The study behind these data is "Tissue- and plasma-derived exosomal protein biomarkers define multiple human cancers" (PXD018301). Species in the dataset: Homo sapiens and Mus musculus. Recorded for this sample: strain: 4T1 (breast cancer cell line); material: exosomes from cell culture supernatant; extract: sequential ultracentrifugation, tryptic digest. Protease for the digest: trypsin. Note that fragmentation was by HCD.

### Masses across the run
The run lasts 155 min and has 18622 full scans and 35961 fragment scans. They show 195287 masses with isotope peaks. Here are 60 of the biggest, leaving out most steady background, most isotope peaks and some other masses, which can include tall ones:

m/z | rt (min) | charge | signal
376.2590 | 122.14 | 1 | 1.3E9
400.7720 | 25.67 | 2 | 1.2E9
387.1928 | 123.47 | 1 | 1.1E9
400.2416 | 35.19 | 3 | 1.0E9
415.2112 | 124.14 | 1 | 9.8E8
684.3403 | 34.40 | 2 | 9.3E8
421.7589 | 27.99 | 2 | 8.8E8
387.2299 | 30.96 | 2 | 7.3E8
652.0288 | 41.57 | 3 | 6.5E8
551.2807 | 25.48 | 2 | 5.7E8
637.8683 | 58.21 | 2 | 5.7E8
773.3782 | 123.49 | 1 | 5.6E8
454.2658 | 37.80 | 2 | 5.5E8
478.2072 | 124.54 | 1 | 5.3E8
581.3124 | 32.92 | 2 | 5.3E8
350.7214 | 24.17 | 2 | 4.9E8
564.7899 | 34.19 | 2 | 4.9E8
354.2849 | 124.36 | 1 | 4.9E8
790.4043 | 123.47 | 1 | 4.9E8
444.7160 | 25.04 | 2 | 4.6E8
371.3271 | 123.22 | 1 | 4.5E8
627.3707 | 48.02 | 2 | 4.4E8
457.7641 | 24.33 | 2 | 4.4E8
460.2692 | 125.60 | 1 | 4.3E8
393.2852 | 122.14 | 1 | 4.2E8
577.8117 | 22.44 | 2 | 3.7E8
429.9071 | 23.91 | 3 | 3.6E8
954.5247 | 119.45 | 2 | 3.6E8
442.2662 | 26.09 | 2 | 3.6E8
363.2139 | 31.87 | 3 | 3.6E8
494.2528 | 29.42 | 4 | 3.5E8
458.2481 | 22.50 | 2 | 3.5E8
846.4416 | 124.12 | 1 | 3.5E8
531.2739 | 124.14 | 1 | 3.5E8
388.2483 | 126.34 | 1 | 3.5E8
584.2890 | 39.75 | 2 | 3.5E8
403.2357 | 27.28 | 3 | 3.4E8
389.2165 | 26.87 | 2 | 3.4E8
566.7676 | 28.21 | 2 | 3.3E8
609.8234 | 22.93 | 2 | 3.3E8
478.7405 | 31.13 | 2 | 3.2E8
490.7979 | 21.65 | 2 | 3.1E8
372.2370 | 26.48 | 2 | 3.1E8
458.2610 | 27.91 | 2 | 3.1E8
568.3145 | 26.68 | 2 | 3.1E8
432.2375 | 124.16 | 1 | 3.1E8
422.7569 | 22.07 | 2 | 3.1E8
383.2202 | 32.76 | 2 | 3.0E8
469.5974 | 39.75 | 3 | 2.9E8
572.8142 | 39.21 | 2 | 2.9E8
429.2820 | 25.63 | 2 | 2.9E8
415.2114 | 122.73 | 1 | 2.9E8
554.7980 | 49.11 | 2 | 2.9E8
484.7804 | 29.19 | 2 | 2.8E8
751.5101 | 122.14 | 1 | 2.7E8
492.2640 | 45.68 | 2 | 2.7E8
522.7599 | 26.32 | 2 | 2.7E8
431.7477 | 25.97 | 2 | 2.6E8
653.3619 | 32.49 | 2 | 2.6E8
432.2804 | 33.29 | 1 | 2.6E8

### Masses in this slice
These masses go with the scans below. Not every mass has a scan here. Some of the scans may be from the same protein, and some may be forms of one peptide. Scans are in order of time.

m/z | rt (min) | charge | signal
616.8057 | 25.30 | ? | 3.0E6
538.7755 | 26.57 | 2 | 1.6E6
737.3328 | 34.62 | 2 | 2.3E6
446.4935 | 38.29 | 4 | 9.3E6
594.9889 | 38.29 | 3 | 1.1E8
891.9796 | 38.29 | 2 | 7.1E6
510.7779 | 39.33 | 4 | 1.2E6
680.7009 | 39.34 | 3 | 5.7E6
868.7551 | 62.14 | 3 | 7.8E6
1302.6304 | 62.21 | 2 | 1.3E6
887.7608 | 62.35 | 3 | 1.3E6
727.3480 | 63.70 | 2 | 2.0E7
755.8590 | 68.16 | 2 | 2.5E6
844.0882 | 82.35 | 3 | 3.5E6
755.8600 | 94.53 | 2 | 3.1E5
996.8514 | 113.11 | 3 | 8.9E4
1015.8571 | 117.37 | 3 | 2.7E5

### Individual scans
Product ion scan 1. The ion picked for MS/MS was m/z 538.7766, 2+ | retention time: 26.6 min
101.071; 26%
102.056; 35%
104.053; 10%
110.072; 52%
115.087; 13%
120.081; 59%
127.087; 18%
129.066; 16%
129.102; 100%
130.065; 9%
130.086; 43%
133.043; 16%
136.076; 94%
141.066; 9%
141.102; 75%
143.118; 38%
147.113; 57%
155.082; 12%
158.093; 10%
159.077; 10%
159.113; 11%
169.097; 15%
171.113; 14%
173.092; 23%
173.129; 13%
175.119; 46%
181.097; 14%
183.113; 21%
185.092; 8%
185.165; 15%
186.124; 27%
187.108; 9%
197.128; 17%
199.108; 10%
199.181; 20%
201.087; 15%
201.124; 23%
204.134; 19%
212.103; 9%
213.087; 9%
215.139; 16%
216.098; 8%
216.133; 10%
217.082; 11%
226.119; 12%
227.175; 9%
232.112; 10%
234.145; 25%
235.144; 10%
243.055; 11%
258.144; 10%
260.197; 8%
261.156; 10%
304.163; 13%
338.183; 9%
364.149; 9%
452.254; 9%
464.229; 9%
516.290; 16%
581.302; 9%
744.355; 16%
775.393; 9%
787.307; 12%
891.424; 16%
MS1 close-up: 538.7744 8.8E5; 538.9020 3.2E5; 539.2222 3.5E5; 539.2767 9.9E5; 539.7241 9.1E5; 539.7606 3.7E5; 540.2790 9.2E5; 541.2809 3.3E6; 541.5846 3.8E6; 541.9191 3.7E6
Peak labels:
- 147.113: y1
- 234.145: y2
- 452.254: y4
- 744.355: y6
- 891.424: y7
- 186.124: b1
- 129.102: y1-H2O
- 130.086: y1-NH3
- 216.133: y2-H2O
- 364.149: int. YEA
- 102.056: E immonium
- 120.081: F immonium
- 136.076: Y immonium
Best match: [Carbamidomethyl]-KFYEAFSK [tentative, 50%]; else K[Carbamidomethyl]FYEAFSK [speculative, 35%]
Same sequence; the site is what is uncertain.
From: Heat shock protein HSP 90-beta (Hsp90ab1, P11499)

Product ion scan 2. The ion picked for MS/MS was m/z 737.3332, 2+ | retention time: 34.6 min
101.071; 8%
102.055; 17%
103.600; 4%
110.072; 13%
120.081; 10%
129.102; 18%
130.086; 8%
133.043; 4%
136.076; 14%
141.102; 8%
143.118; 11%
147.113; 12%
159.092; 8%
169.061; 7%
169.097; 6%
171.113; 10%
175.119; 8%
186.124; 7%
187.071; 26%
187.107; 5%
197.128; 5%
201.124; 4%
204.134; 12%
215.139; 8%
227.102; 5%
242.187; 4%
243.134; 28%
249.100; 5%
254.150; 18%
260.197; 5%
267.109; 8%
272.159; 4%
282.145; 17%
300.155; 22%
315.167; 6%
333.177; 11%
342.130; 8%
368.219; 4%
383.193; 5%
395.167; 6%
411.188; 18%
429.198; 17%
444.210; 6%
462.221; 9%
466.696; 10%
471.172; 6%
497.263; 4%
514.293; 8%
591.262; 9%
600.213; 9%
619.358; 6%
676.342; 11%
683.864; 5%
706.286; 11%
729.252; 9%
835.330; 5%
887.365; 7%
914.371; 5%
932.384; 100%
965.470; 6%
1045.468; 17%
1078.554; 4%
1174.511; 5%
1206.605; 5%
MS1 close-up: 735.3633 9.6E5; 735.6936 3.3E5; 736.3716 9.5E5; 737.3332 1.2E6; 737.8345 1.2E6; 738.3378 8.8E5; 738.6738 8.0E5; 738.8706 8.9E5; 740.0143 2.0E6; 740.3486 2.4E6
Peak labels:
- 147.113: y1
- 333.177: y2
- 462.221: y3
- 591.262: y4
- 706.286: y5
- 835.330: y6
- 932.384: y7
- 466.696: y7^2+
- 1045.468: y8
- 1174.511: y9
- 187.071: b2
- 300.155: b3
- 429.198: b4
- 129.102: y1-H2O
- 130.086: y1-NH3
- 315.167: y2-H2O
- 444.210: y3-H2O
- 914.371: y7-H2O
- 169.061: b2-H2O
- 282.145: b3-H2O
- 411.188: b4-H2O
- 102.055: a1
- 272.159: a3
- 143.118: int. GL-CO
- 171.113: int. GL
- 215.139: int. LE-CO
- 227.102: int. PE
- 243.134: int. LE
- 342.130: int. PED
- 471.172: int. PEDE
- 600.213: int. PEDEE
Best match: EGLELPEDEEE[Carbamidomethyl]K [fair, 65%]; else EGLELPEDEEEK[Carbamidomethyl] [speculative, 10%]; else another sequence or form [speculative, 25%]
Same sequence; the site is what is uncertain.
From: Heat shock protein HSP 90-beta (Hsp90ab1, P11499) (or a close relative), if the peptide is right

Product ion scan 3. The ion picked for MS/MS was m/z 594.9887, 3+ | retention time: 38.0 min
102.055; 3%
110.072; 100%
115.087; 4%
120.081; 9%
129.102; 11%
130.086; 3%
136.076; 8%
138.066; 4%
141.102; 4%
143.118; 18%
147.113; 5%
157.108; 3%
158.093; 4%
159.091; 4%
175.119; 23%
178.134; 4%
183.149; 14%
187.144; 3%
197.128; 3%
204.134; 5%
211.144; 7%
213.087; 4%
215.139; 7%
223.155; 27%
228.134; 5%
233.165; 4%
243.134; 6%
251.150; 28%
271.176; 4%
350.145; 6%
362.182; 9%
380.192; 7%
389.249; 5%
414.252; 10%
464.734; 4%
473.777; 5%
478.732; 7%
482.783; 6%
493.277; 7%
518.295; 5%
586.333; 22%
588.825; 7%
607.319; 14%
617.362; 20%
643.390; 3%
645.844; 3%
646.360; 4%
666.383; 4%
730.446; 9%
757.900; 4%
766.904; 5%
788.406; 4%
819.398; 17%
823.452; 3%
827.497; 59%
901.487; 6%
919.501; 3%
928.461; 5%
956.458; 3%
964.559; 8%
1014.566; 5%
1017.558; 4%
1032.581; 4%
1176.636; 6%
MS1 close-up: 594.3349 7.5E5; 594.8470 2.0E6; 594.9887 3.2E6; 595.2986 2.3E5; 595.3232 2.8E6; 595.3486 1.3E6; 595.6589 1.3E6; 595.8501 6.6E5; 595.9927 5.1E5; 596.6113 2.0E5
Peak labels:
- 175.119: y1
- 389.249: y3
- 518.295: y4
- 617.362: y5
- 730.446: y6
- 827.497: y7
- 414.252: y7^2+
- 964.559: y8
- 482.783: y8^2+
- 1176.636: y10
- 588.825: y10^2+
- 645.844: y11^2+
- 766.904: y13^2+
- 823.452: y14^2+
- 251.150: b2
- 380.192: b3
- 493.277: b4
- 607.319: b5
- 819.398: b7
- 956.458: b8
- 478.732: b8^2+
- 157.108: y1-H2O
- 158.093: y1-NH3
- 271.176: y2-NH3
- 473.777: y8-H2O^2+
- 757.900: y13-H2O^2+
- 362.182: b3-H2O
- 223.155: a2
- 928.461: a8
- 183.149: int. PI-CO
- 187.144: int. TL-CO
- 197.128: int. TL-H2O
- 211.144: int. PI
- 213.087: int. PD
- 215.139: int. TL
- 228.134: int. IN
- 243.134: int. LE
- 350.145: int. PDH
- 102.055: E immonium
- 110.072: H immonium
Best match: HLEINPDHPIVETLR [firm, 99%]
From: Heat shock protein HSP 90-beta (Hsp90ab1, P11499)

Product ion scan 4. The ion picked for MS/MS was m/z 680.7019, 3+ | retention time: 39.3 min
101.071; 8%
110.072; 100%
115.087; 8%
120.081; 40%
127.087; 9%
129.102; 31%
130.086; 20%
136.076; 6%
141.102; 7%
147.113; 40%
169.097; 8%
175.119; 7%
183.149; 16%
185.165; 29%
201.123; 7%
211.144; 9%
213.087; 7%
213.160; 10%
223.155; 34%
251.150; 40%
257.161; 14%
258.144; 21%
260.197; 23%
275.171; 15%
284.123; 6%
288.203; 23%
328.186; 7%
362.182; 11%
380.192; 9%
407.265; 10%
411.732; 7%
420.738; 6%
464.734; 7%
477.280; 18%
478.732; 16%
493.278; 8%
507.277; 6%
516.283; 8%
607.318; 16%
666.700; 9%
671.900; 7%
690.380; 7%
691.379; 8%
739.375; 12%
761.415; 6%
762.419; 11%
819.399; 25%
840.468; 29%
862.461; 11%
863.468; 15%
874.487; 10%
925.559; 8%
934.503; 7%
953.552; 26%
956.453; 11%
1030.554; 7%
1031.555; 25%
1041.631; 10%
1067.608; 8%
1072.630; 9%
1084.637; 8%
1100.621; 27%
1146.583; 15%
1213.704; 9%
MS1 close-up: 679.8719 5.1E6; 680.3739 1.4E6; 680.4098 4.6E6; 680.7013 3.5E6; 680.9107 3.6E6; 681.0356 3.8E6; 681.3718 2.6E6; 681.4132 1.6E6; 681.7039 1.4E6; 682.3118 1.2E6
Compared with scan 3, this peptide measures about 257.14 Da heavier. The peaks in common include that scan's b2, b3, b4, b5, b7, b8 and b8^2+. Moved by the same mass: scan 3's y7 to 1084.637 (y9 here).
Peak labels:
- 147.113: y1
- 275.171: y2
- 1084.637: y9
- 251.150: b2
- 380.192: b3
- 493.278: b4
- 607.318: b5
- 819.399: b7
- 956.453: b8
- 478.732: b8^2+
- 129.102: y1-H2O
- 130.086: y1-NH3
- 257.161: y2-H2O
- 258.144: y2-NH3
- 1067.608: y9-NH3
- 362.182: b3-H2O
- 739.375: b13-H2O^2+
- 223.155: a2
- 183.149: int. PI-CO
- 185.165: int. IV-CO
- 211.144: int. PI
- 213.087: int. PD
- 213.160: int. IV
- 101.071: Q immonium
- 110.072: H immonium
Best match: HLEINPDHPIVETLR[Deamidated]QK [good, 90%]
From: Heat shock protein HSP 90-beta (Hsp90ab1, P11499)

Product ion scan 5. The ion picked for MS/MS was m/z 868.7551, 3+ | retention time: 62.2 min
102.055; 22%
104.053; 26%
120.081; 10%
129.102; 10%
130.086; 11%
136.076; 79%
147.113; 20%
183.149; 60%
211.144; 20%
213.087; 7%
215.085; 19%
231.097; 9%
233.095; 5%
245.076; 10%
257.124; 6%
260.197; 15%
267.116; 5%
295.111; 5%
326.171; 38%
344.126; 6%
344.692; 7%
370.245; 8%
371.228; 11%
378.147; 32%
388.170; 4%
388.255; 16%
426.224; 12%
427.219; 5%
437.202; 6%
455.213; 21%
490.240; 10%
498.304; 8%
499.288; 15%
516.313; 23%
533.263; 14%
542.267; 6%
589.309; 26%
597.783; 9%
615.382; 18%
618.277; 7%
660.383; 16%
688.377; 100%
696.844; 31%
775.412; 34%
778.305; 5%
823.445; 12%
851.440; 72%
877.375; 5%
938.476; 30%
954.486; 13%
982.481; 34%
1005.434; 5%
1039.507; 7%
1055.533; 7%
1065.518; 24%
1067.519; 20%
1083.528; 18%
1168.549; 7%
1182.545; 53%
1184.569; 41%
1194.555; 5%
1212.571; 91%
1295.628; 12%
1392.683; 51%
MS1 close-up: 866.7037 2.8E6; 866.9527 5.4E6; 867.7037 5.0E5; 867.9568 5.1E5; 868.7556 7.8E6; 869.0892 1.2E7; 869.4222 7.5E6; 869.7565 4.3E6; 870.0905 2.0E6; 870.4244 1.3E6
Peak labels:
- 147.113: y1
- 260.197: y2
- 388.255: y3
- 516.313: y4
- 615.382: y5
- 775.412: y6
- 938.476: y7
- 1067.519: y8
- 1182.545: y9
- 1295.628: y10
- 1392.683: y11
- 696.844: y11^2+
- 490.240: b4
- 589.309: b5
- 688.377: b6
- 344.692: b6^2+
- 851.440: b7
- 426.224: b7^2+
- 982.481: b8
- 1083.528: b9
- 542.267: b9^2+
- 1212.571: b10
- 129.102: y1-H2O
- 130.086: y1-NH3
- 370.245: y3-H2O
- 371.228: y3-NH3
- 498.304: y4-H2O
- 499.288: y4-NH3
- 1065.518: b9-H2O
- 533.263: b9-H2O^2+
- 1194.555: b10-H2O
- 597.783: b10-H2O^2+
- 660.383: a6
- 823.445: a7
- 954.486: a8
- 1055.533: a9
- 1184.569: a10
- 183.149: int. PI-CO
- 211.144: int. PI
- 213.087: int. TE-H2O
- 215.085: int. MT-H2O
- 231.097: int. TE
- 233.095: int. MT
- 245.076: int. DE
- 257.124: int. QQ
- 267.116: int. YM-CO
- 295.111: int. YM
- 326.171: int. PID
- 455.213: int. EPID
- 618.277: int. PIDEY
- 778.305: int. PIDEYC[Carbamidomethyl]
- 102.055: E immonium
- 104.053: M immonium
- 120.081: F immonium
- 136.076: Y immonium
Best match: RGFEVVYMTEPIDEYC[Carbamidomethyl]VQQLK [firm, 99%]
From: Heat shock protein HSP 90-beta (Hsp90ab1, P11499)

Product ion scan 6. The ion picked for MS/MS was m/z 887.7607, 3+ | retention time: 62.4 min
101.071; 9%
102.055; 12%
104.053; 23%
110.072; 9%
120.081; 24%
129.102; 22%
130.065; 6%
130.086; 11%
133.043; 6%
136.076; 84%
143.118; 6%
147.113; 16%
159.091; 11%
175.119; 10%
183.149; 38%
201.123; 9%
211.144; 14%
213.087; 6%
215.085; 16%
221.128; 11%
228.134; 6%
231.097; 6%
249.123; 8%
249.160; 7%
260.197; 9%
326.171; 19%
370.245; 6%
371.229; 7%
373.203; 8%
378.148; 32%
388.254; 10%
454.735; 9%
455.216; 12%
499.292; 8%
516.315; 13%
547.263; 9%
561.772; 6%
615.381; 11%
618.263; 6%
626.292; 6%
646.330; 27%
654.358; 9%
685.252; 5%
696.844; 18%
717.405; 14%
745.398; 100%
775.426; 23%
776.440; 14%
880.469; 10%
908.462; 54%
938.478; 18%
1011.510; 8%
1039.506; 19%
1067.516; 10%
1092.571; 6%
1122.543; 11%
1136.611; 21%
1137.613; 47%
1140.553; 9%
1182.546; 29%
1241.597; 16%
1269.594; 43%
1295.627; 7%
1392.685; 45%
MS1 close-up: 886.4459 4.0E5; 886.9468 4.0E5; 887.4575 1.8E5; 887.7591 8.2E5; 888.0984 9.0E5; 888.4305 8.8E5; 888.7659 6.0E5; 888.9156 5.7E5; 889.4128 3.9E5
Relative to scan 5, the neutral mass is about 57.02 Da heavier. The peaks in common include that scan's y4, y5, y7, y8, y9, y10, y11 and y11^2+. Moved by the same mass, divided by the ion's charge: scan 5's b4 to 547.263, b5 to 646.330, b6 to 745.398, b6^2+ to 373.203, b7 to 908.462.
Peak labels:
- 147.113: y1
- 260.197: y2
- 388.254: y3
- 516.315: y4
- 615.381: y5
- 938.478: y7
- 1067.516: y8
- 1182.546: y9
- 1295.627: y10
- 1392.685: y11
- 696.844: y11^2+
- 547.263: b4
- 646.330: b5
- 745.398: b6
- 373.203: b6^2+
- 908.462: b7
- 454.735: b7^2+
- 1039.506: b8
- 1140.553: b9
- 1269.594: b10
- 129.102: y1-H2O
- 130.086: y1-NH3
- 370.245: y3-H2O
- 371.229: y3-NH3
- 499.292: y4-NH3
- 1122.543: b9-H2O
- 561.772: b9-H2O^2+
- 626.292: b10-H2O^2+
- 717.405: a6
- 880.469: a7
- 1011.510: a8
- 1241.597: a10
- 183.149: int. PI-CO
- 211.144: int. PI
- 213.087: int. TE-H2O
- 228.134: int. VQ
- 231.097: int. TE
- 326.171: int. PID
- 455.216: int. EPID
- 101.071: Q immonium
- 102.055: E immonium
- 104.053: M immonium
- 120.081: F immonium
- 133.043: C(cam) immonium
- 136.076: Y immonium
Best match: RGFE[Carbamidomethyl]VVYMTEPIDEYC[Carbamidomethyl]VQQLK [tentative, 60%]; else [Carbamidomethyl]-RGFEVVYMTEPIDEYC[Carbamidomethyl]VQQLK [speculative, 10%]; else another sequence or form [speculative, 30%]
Same sequence; the site is what is uncertain.
From: Heat shock protein HSP 90-beta (Hsp90ab1, P11499), if the peptide is right

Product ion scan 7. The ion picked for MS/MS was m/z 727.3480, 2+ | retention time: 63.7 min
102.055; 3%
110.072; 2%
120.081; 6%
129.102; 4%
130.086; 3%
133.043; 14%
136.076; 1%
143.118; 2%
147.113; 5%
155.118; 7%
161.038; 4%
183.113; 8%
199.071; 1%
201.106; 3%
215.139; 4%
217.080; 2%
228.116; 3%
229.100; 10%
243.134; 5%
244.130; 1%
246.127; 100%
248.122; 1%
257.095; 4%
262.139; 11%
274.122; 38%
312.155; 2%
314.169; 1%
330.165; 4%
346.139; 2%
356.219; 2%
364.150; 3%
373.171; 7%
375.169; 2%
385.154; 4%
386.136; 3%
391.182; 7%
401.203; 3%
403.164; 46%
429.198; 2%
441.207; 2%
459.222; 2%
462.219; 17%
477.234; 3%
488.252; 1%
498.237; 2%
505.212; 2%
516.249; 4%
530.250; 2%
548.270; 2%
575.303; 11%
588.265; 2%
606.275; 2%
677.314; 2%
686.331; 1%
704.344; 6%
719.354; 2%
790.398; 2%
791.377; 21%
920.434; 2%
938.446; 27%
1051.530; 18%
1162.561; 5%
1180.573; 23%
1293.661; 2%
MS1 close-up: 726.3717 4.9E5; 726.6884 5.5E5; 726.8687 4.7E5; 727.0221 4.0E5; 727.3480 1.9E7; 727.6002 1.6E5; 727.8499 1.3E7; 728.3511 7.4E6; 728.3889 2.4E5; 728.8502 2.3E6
Peak labels:
- 147.113: y1
- 262.139: y2
- 391.182: y3
- 462.219: y4
- 575.303: y5
- 704.344: y6
- 791.377: y7
- 938.446: y8
- 1051.530: y9
- 1180.573: y10
- 1293.661: y11
- 274.122: b2
- 403.164: b3
- 516.249: b4
- 129.102: y1-H2O
- 130.086: y1-NH3
- 244.130: y2-H2O
- 373.171: y3-H2O
- 686.331: y6-H2O
- 920.434: y8-H2O
- 1162.561: y10-H2O
- 385.154: b3-H2O
- 498.237: b4-H2O
- 133.043: a1
- 246.127: a2
- 375.169: a3
- 488.252: a4
- 199.071: int. SE-H2O
- 215.139: int. LE-CO
- 217.080: int. SE
- 243.134: int. LE
- 312.155: int. SEL-H2O
- 314.169: int. ELA
- 330.165: int. SEL
- 346.139: int. FSE-H2O
- 356.219: int. LEL
- 364.150: int. FSE
- 401.203: int. SELA
- 429.198: int. LAED
- 477.234: int. ELFS
- 102.055: E immonium
- 120.081: F immonium
Best match: C[Carbamidomethyl]LELFSELAEDK [firm, 99%]
From: Heat shock protein HSP 90-beta (Hsp90ab1, P11499)

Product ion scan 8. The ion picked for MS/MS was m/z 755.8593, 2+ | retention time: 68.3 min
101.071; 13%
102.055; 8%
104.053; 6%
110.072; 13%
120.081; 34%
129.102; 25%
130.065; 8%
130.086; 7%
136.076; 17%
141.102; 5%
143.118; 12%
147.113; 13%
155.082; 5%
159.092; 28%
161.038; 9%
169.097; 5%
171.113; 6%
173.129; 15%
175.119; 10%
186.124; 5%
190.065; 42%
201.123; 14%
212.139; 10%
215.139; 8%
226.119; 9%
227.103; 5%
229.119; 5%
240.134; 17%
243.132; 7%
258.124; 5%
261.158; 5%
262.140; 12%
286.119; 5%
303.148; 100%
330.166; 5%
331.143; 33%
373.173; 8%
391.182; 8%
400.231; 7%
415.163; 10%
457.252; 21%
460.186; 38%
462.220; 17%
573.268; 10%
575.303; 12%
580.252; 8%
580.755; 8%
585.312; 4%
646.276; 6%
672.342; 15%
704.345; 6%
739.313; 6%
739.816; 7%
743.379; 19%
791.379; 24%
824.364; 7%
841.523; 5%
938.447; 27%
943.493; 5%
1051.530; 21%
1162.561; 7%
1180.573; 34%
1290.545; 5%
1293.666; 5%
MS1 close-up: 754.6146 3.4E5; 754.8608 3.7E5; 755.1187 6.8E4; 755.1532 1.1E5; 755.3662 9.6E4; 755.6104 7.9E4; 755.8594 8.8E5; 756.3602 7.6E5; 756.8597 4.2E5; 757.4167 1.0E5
Relative to scan 7, the neutral mass is about 57.02 Da heavier. The peaks in common include that scan's y4, y5, y6, y7, y8, y9, y10 and y11. Shifted by that mass: scan 7's b2 to 331.143, b3 to 460.186, b4 to 573.268.
Peak labels:
- 147.113: y1
- 262.140: y2
- 391.182: y3
- 462.220: y4
- 575.303: y5
- 704.345: y6
- 791.379: y7
- 938.447: y8
- 1051.530: y9
- 1180.573: y10
- 1293.666: y11
- 331.143: b2
- 460.186: b3
- 573.268: b4
- 129.102: y1-H2O
- 130.086: y1-NH3
- 373.173: y3-H2O
- 1162.561: y10-H2O
- 190.065: a1
- 303.148: a2
- 215.139: int. LE-CO
- 243.132: int. LE
- 261.158: int. LF
- 330.166: int. SEL
- 102.055: E immonium
- 120.081: F immonium
Best match: [Carbamidomethyl]-C[Carbamidomethyl]LELFSELAEDK [fair, 70%]; else another sequence or form [speculative, 30%]
From: Heat shock protein HSP 90-beta (Hsp90ab1, P11499), if the peptide is right

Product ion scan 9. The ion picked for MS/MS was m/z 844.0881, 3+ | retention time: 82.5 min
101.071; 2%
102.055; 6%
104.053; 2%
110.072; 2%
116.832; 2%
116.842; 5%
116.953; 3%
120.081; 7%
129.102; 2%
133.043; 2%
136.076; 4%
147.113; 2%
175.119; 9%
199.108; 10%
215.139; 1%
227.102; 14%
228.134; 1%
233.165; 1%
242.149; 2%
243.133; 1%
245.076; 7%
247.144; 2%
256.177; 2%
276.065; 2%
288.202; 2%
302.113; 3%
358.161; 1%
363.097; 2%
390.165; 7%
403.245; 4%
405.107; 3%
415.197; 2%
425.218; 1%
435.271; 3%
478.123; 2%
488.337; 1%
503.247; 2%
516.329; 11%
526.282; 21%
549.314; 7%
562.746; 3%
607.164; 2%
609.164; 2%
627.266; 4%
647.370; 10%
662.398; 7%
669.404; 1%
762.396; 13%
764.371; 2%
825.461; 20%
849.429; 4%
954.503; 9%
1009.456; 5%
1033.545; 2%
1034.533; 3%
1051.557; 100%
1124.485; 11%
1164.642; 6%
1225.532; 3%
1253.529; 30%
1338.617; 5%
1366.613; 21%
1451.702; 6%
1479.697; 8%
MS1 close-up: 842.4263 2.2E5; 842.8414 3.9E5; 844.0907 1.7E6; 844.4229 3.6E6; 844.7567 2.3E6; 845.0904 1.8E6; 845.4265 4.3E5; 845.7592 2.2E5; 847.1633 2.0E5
Peak labels:
- 175.119: y1
- 288.202: y2
- 435.271: y3
- 549.314: y4
- 662.398: y5
- 825.461: y6
- 954.503: y7
- 1051.557: y8
- 526.282: y8^2+
- 1164.642: y9
- 256.177: b2
- 403.245: b3
- 516.329: b4
- 647.370: b5
- 762.396: b6
- 849.429: b7
- 425.218: b7^2+
- 1009.456: b8
- 1124.485: b9
- 562.746: b9^2+
- 1253.529: b10
- 627.266: b10^2+
- 1366.613: b11
- 1479.697: b12
- 1033.545: y8-H2O
- 1034.533: y8-NH3
- 120.081: b2-NH3^2+
- 488.337: a4
- 1225.532: a10
- 1338.617: a11
- 1451.702: a12
- 199.108: int. PE-CO
- 215.139: int. EL-CO
- 227.102: int. PE
- 228.134: int. LN
- 243.133: int. EL
- 245.076: int. DE
- 247.144: int. VF
- 276.065: int. C[Carbamidomethyl]D
- 358.161: int. DEL
- 363.097: int. DSC[Carbamidomethyl]
- 390.165: int. PEY
- 405.107: int. C[Carbamidomethyl]DE
- 478.123: int. DSC[Carbamidomethyl]D
- 503.247: int. IPEY
- 102.055: E immonium
- 104.053: M immonium
- 133.043: C(cam) immonium
- 136.076: Y immonium
Best match: RVFIMDSC[Carbamidomethyl]DELIPEYLNFIR [firm, 99%]
From: Heat shock protein HSP 90-beta (Hsp90ab1, P11499)

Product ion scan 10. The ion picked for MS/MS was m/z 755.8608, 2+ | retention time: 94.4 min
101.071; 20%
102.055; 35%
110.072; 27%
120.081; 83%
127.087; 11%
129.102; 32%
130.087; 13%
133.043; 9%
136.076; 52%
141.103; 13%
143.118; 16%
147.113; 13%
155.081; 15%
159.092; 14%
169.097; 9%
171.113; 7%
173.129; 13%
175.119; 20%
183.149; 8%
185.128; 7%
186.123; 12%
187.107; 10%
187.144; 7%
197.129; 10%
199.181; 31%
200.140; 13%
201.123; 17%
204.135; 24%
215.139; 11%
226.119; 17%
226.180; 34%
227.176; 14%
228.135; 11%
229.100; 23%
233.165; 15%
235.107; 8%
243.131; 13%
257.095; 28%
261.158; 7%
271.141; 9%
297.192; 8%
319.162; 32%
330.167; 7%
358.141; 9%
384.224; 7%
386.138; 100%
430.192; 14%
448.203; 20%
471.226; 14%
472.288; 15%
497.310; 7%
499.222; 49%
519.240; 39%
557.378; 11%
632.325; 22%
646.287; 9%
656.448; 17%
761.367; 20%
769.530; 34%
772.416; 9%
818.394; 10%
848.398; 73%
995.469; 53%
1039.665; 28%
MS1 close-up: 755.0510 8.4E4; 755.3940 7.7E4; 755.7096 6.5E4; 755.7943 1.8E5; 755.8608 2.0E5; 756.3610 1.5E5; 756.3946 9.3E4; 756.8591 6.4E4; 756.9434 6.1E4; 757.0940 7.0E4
Compared with scan 7, the neutral mass is about 57.03 Da heavier. The peaks in common include that scan's y1. Moved by the same mass: that scan's y2 to 319.162, y3 to 448.203, y4 to 519.240, y5 to 632.325, y6 to 761.367.
Peak labels:
- 147.113: y1
- 319.162: y2
- 448.203: y3
- 519.240: y4
- 632.325: y5
- 761.367: y6
- 848.398: y7
- 995.469: y8
- 129.102: y1-H2O
- 130.087: y1-NH3
- 430.192: y3-H2O
- 133.043: a1
- 330.167: int. SEL
- 102.055: E immonium
- 120.081: F immonium
Best match: C[Carbamidomethyl]LELFSELAED[Carbamidomethyl]K [tentative, 50%]; else C[Carbamidomethyl]LELFSELAEDK[Carbamidomethyl] [speculative, 20%]; else another sequence or form [speculative, 30%]
Same sequence; the site is what is uncertain.
From: Heat shock protein HSP 90-beta (Hsp90ab1, P11499), if the peptide is right

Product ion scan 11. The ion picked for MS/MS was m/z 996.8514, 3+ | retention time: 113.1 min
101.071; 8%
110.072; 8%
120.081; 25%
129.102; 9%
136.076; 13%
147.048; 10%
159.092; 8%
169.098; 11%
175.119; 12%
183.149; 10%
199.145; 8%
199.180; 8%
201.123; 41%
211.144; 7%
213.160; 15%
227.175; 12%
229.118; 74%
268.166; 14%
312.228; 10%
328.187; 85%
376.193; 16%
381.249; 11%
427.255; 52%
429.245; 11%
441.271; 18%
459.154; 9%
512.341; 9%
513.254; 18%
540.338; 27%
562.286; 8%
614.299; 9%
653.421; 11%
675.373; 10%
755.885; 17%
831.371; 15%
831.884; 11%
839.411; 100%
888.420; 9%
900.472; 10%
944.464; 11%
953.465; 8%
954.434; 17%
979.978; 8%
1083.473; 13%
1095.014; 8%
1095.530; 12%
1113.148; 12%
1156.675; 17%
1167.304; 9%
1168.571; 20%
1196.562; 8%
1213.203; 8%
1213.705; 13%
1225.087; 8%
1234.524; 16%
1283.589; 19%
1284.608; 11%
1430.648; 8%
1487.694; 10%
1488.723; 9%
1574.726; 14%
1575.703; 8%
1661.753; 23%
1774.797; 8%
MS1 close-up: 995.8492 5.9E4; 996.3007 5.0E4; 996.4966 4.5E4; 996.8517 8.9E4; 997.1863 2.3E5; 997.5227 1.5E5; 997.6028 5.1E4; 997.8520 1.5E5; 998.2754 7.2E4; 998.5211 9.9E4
Peak labels:
- 175.119: y1
- 376.193: y3
- 513.254: y4
- 614.299: y5
- 839.411: y7
- 954.434: y8
- 1083.473: y9
- 1196.562: y10
- 1283.589: y11
- 1430.648: y12
- 1487.694: y13
- 1574.726: y14
- 1661.753: y15
- 831.371: y15^2+
- 944.464: y17^2+
- 979.978: y18^2+
- 1095.014: y20^2+
- 1168.571: y21^2+
- 1225.087: y22^2+
- 229.118: b2
- 328.187: b3
- 427.255: b4
- 540.338: b5
- 653.421: b6
- 201.123: a2
- 512.341: a5
- 199.145: int. VV
- 199.180: int. LL-CO
- 213.160: int. LV
- 227.175: int. LL
- 312.228: int. LVV
- 101.071: Q immonium
- 110.072: H immonium
- 120.081: F immonium
Best match: DLVVLLFETALLSSGFSLEDPQTHSNR [firm, 99%]
From: Heat shock protein HSP 90-beta (Hsp90ab1, P11499)

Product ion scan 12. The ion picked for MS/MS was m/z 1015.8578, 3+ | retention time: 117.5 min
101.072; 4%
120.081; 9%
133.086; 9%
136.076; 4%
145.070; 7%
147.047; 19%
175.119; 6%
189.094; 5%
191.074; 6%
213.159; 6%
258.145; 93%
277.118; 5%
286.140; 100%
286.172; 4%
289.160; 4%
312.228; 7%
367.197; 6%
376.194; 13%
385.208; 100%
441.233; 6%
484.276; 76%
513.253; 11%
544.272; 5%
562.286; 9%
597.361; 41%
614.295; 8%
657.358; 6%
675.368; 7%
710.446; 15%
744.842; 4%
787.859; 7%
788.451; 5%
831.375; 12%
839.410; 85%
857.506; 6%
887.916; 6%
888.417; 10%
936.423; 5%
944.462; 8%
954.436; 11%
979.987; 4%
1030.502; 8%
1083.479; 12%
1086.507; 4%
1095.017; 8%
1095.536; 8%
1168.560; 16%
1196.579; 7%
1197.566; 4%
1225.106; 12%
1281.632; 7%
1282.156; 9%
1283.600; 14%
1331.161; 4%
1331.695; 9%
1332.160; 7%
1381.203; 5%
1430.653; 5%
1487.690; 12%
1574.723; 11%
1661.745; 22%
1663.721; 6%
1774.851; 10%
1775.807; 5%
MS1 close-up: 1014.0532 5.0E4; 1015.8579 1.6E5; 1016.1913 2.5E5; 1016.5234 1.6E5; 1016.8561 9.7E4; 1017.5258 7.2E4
Compared with scan 11, this peptide measures about 57.02 Da heavier. Shared peaks include that scan's y14, y15, y15^2+, y17^2+, y18^2+, y20^2+, y21^2+ and y22^2+. Moved by the same mass: scan 11's b2 to 286.140, b3 to 385.208, b4 to 484.276, b5 to 597.361, b6 to 710.446.
Peak labels:
- 175.119: y1
- 289.160: y2
- 376.194: y3
- 513.253: y4
- 614.295: y5
- 839.410: y7
- 954.436: y8
- 1083.479: y9
- 1196.579: y10
- 1283.600: y11
- 1430.653: y12
- 1487.690: y13
- 1574.723: y14
- 787.859: y14^2+
- 1661.745: y15
- 831.375: y15^2+
- 1774.851: y16
- 887.916: y16^2+
- 944.462: y17^2+
- 979.987: y18^2+
- 1030.502: y19^2+
- 1095.017: y20^2+
- 1168.560: y21^2+
- 1225.106: y22^2+
- 1281.632: y23^2+
- 1331.161: y24^2+
- 286.140: b2
- 385.208: b3
- 484.276: b4
- 597.361: b5
- 710.446: b6
- 857.506: b7
- 936.423: y8-H2O
- 1086.507: y20-NH3^2+
- 367.197: b3-H2O
- 258.145: a2
- 213.159: int. LV
- 277.118: int. FE
- 312.228: int. LVV
- 101.072: Q immonium
- 120.081: F immonium
- 888.417: y16^2+ M+1
Best match: [Carbamidomethyl]-DLVVLLFETALLSSGFSLEDPQTHSNR [fair, 70%]; else another sequence or form [speculative, 30%]
From: Heat shock protein HSP 90-beta (Hsp90ab1, P11499), if the peptide is right

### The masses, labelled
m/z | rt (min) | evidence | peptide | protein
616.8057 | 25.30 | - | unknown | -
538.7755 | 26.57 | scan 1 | [Carbamidomethyl]-KFYEAFSK (site uncertain) | Hsp90ab1
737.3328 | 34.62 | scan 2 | EGLELPEDEEE[Carbamidomethyl]K (uncertain) | Hsp90ab1 (or a close relative), if the peptide is right
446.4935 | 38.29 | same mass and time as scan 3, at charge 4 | HLEINPDHPIVETLR | Hsp90ab1
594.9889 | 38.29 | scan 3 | HLEINPDHPIVETLR | Hsp90ab1
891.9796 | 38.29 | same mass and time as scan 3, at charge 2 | HLEINPDHPIVETLR | Hsp90ab1
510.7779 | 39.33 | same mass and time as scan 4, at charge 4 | HLEINPDHPIVETLR[Deamidated]QK | Hsp90ab1
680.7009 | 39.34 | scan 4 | HLEINPDHPIVETLR[Deamidated]QK | Hsp90ab1
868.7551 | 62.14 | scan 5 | RGFEVVYMTEPIDEYC[Carbamidomethyl]VQQLK | Hsp90ab1
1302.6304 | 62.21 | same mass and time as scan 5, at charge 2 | RGFEVVYMTEPIDEYC[Carbamidomethyl]VQQLK | Hsp90ab1
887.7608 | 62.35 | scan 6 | RGFE[Carbamidomethyl]VVYMTEPIDEYC[Carbamidomethyl]VQQLK (uncertain) | Hsp90ab1, if the peptide is right
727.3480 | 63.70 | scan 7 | C[Carbamidomethyl]LELFSELAEDK | Hsp90ab1
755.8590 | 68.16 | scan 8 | [Carbamidomethyl]-C[Carbamidomethyl]LELFSELAEDK (uncertain) | Hsp90ab1, if the peptide is right
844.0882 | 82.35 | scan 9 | RVFIMDSC[Carbamidomethyl]DELIPEYLNFIR | Hsp90ab1
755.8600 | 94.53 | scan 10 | C[Carbamidomethyl]LELFSELAED[Carbamidomethyl]K (uncertain) | Hsp90ab1, if the peptide is right
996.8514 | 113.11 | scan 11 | DLVVLLFETALLSSGFSLEDPQTHSNR | Hsp90ab1
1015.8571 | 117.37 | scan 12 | [Carbamidomethyl]-DLVVLLFETALLSSGFSLEDPQTHSNR (uncertain) | Hsp90ab1, if the peptide is right

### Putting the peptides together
- Scans 1, 3, 4, 5, 7, 9 and 11: 7 peptides of Heat shock protein HSP 90-beta (Hsp90ab1, P11499). These scans cover residues 359-378, 412-423, 428-435, 506-526, 625-641 and 653-679 of its 724 residues. Scans 2, 6, 8, 10 and 12 may belong here too.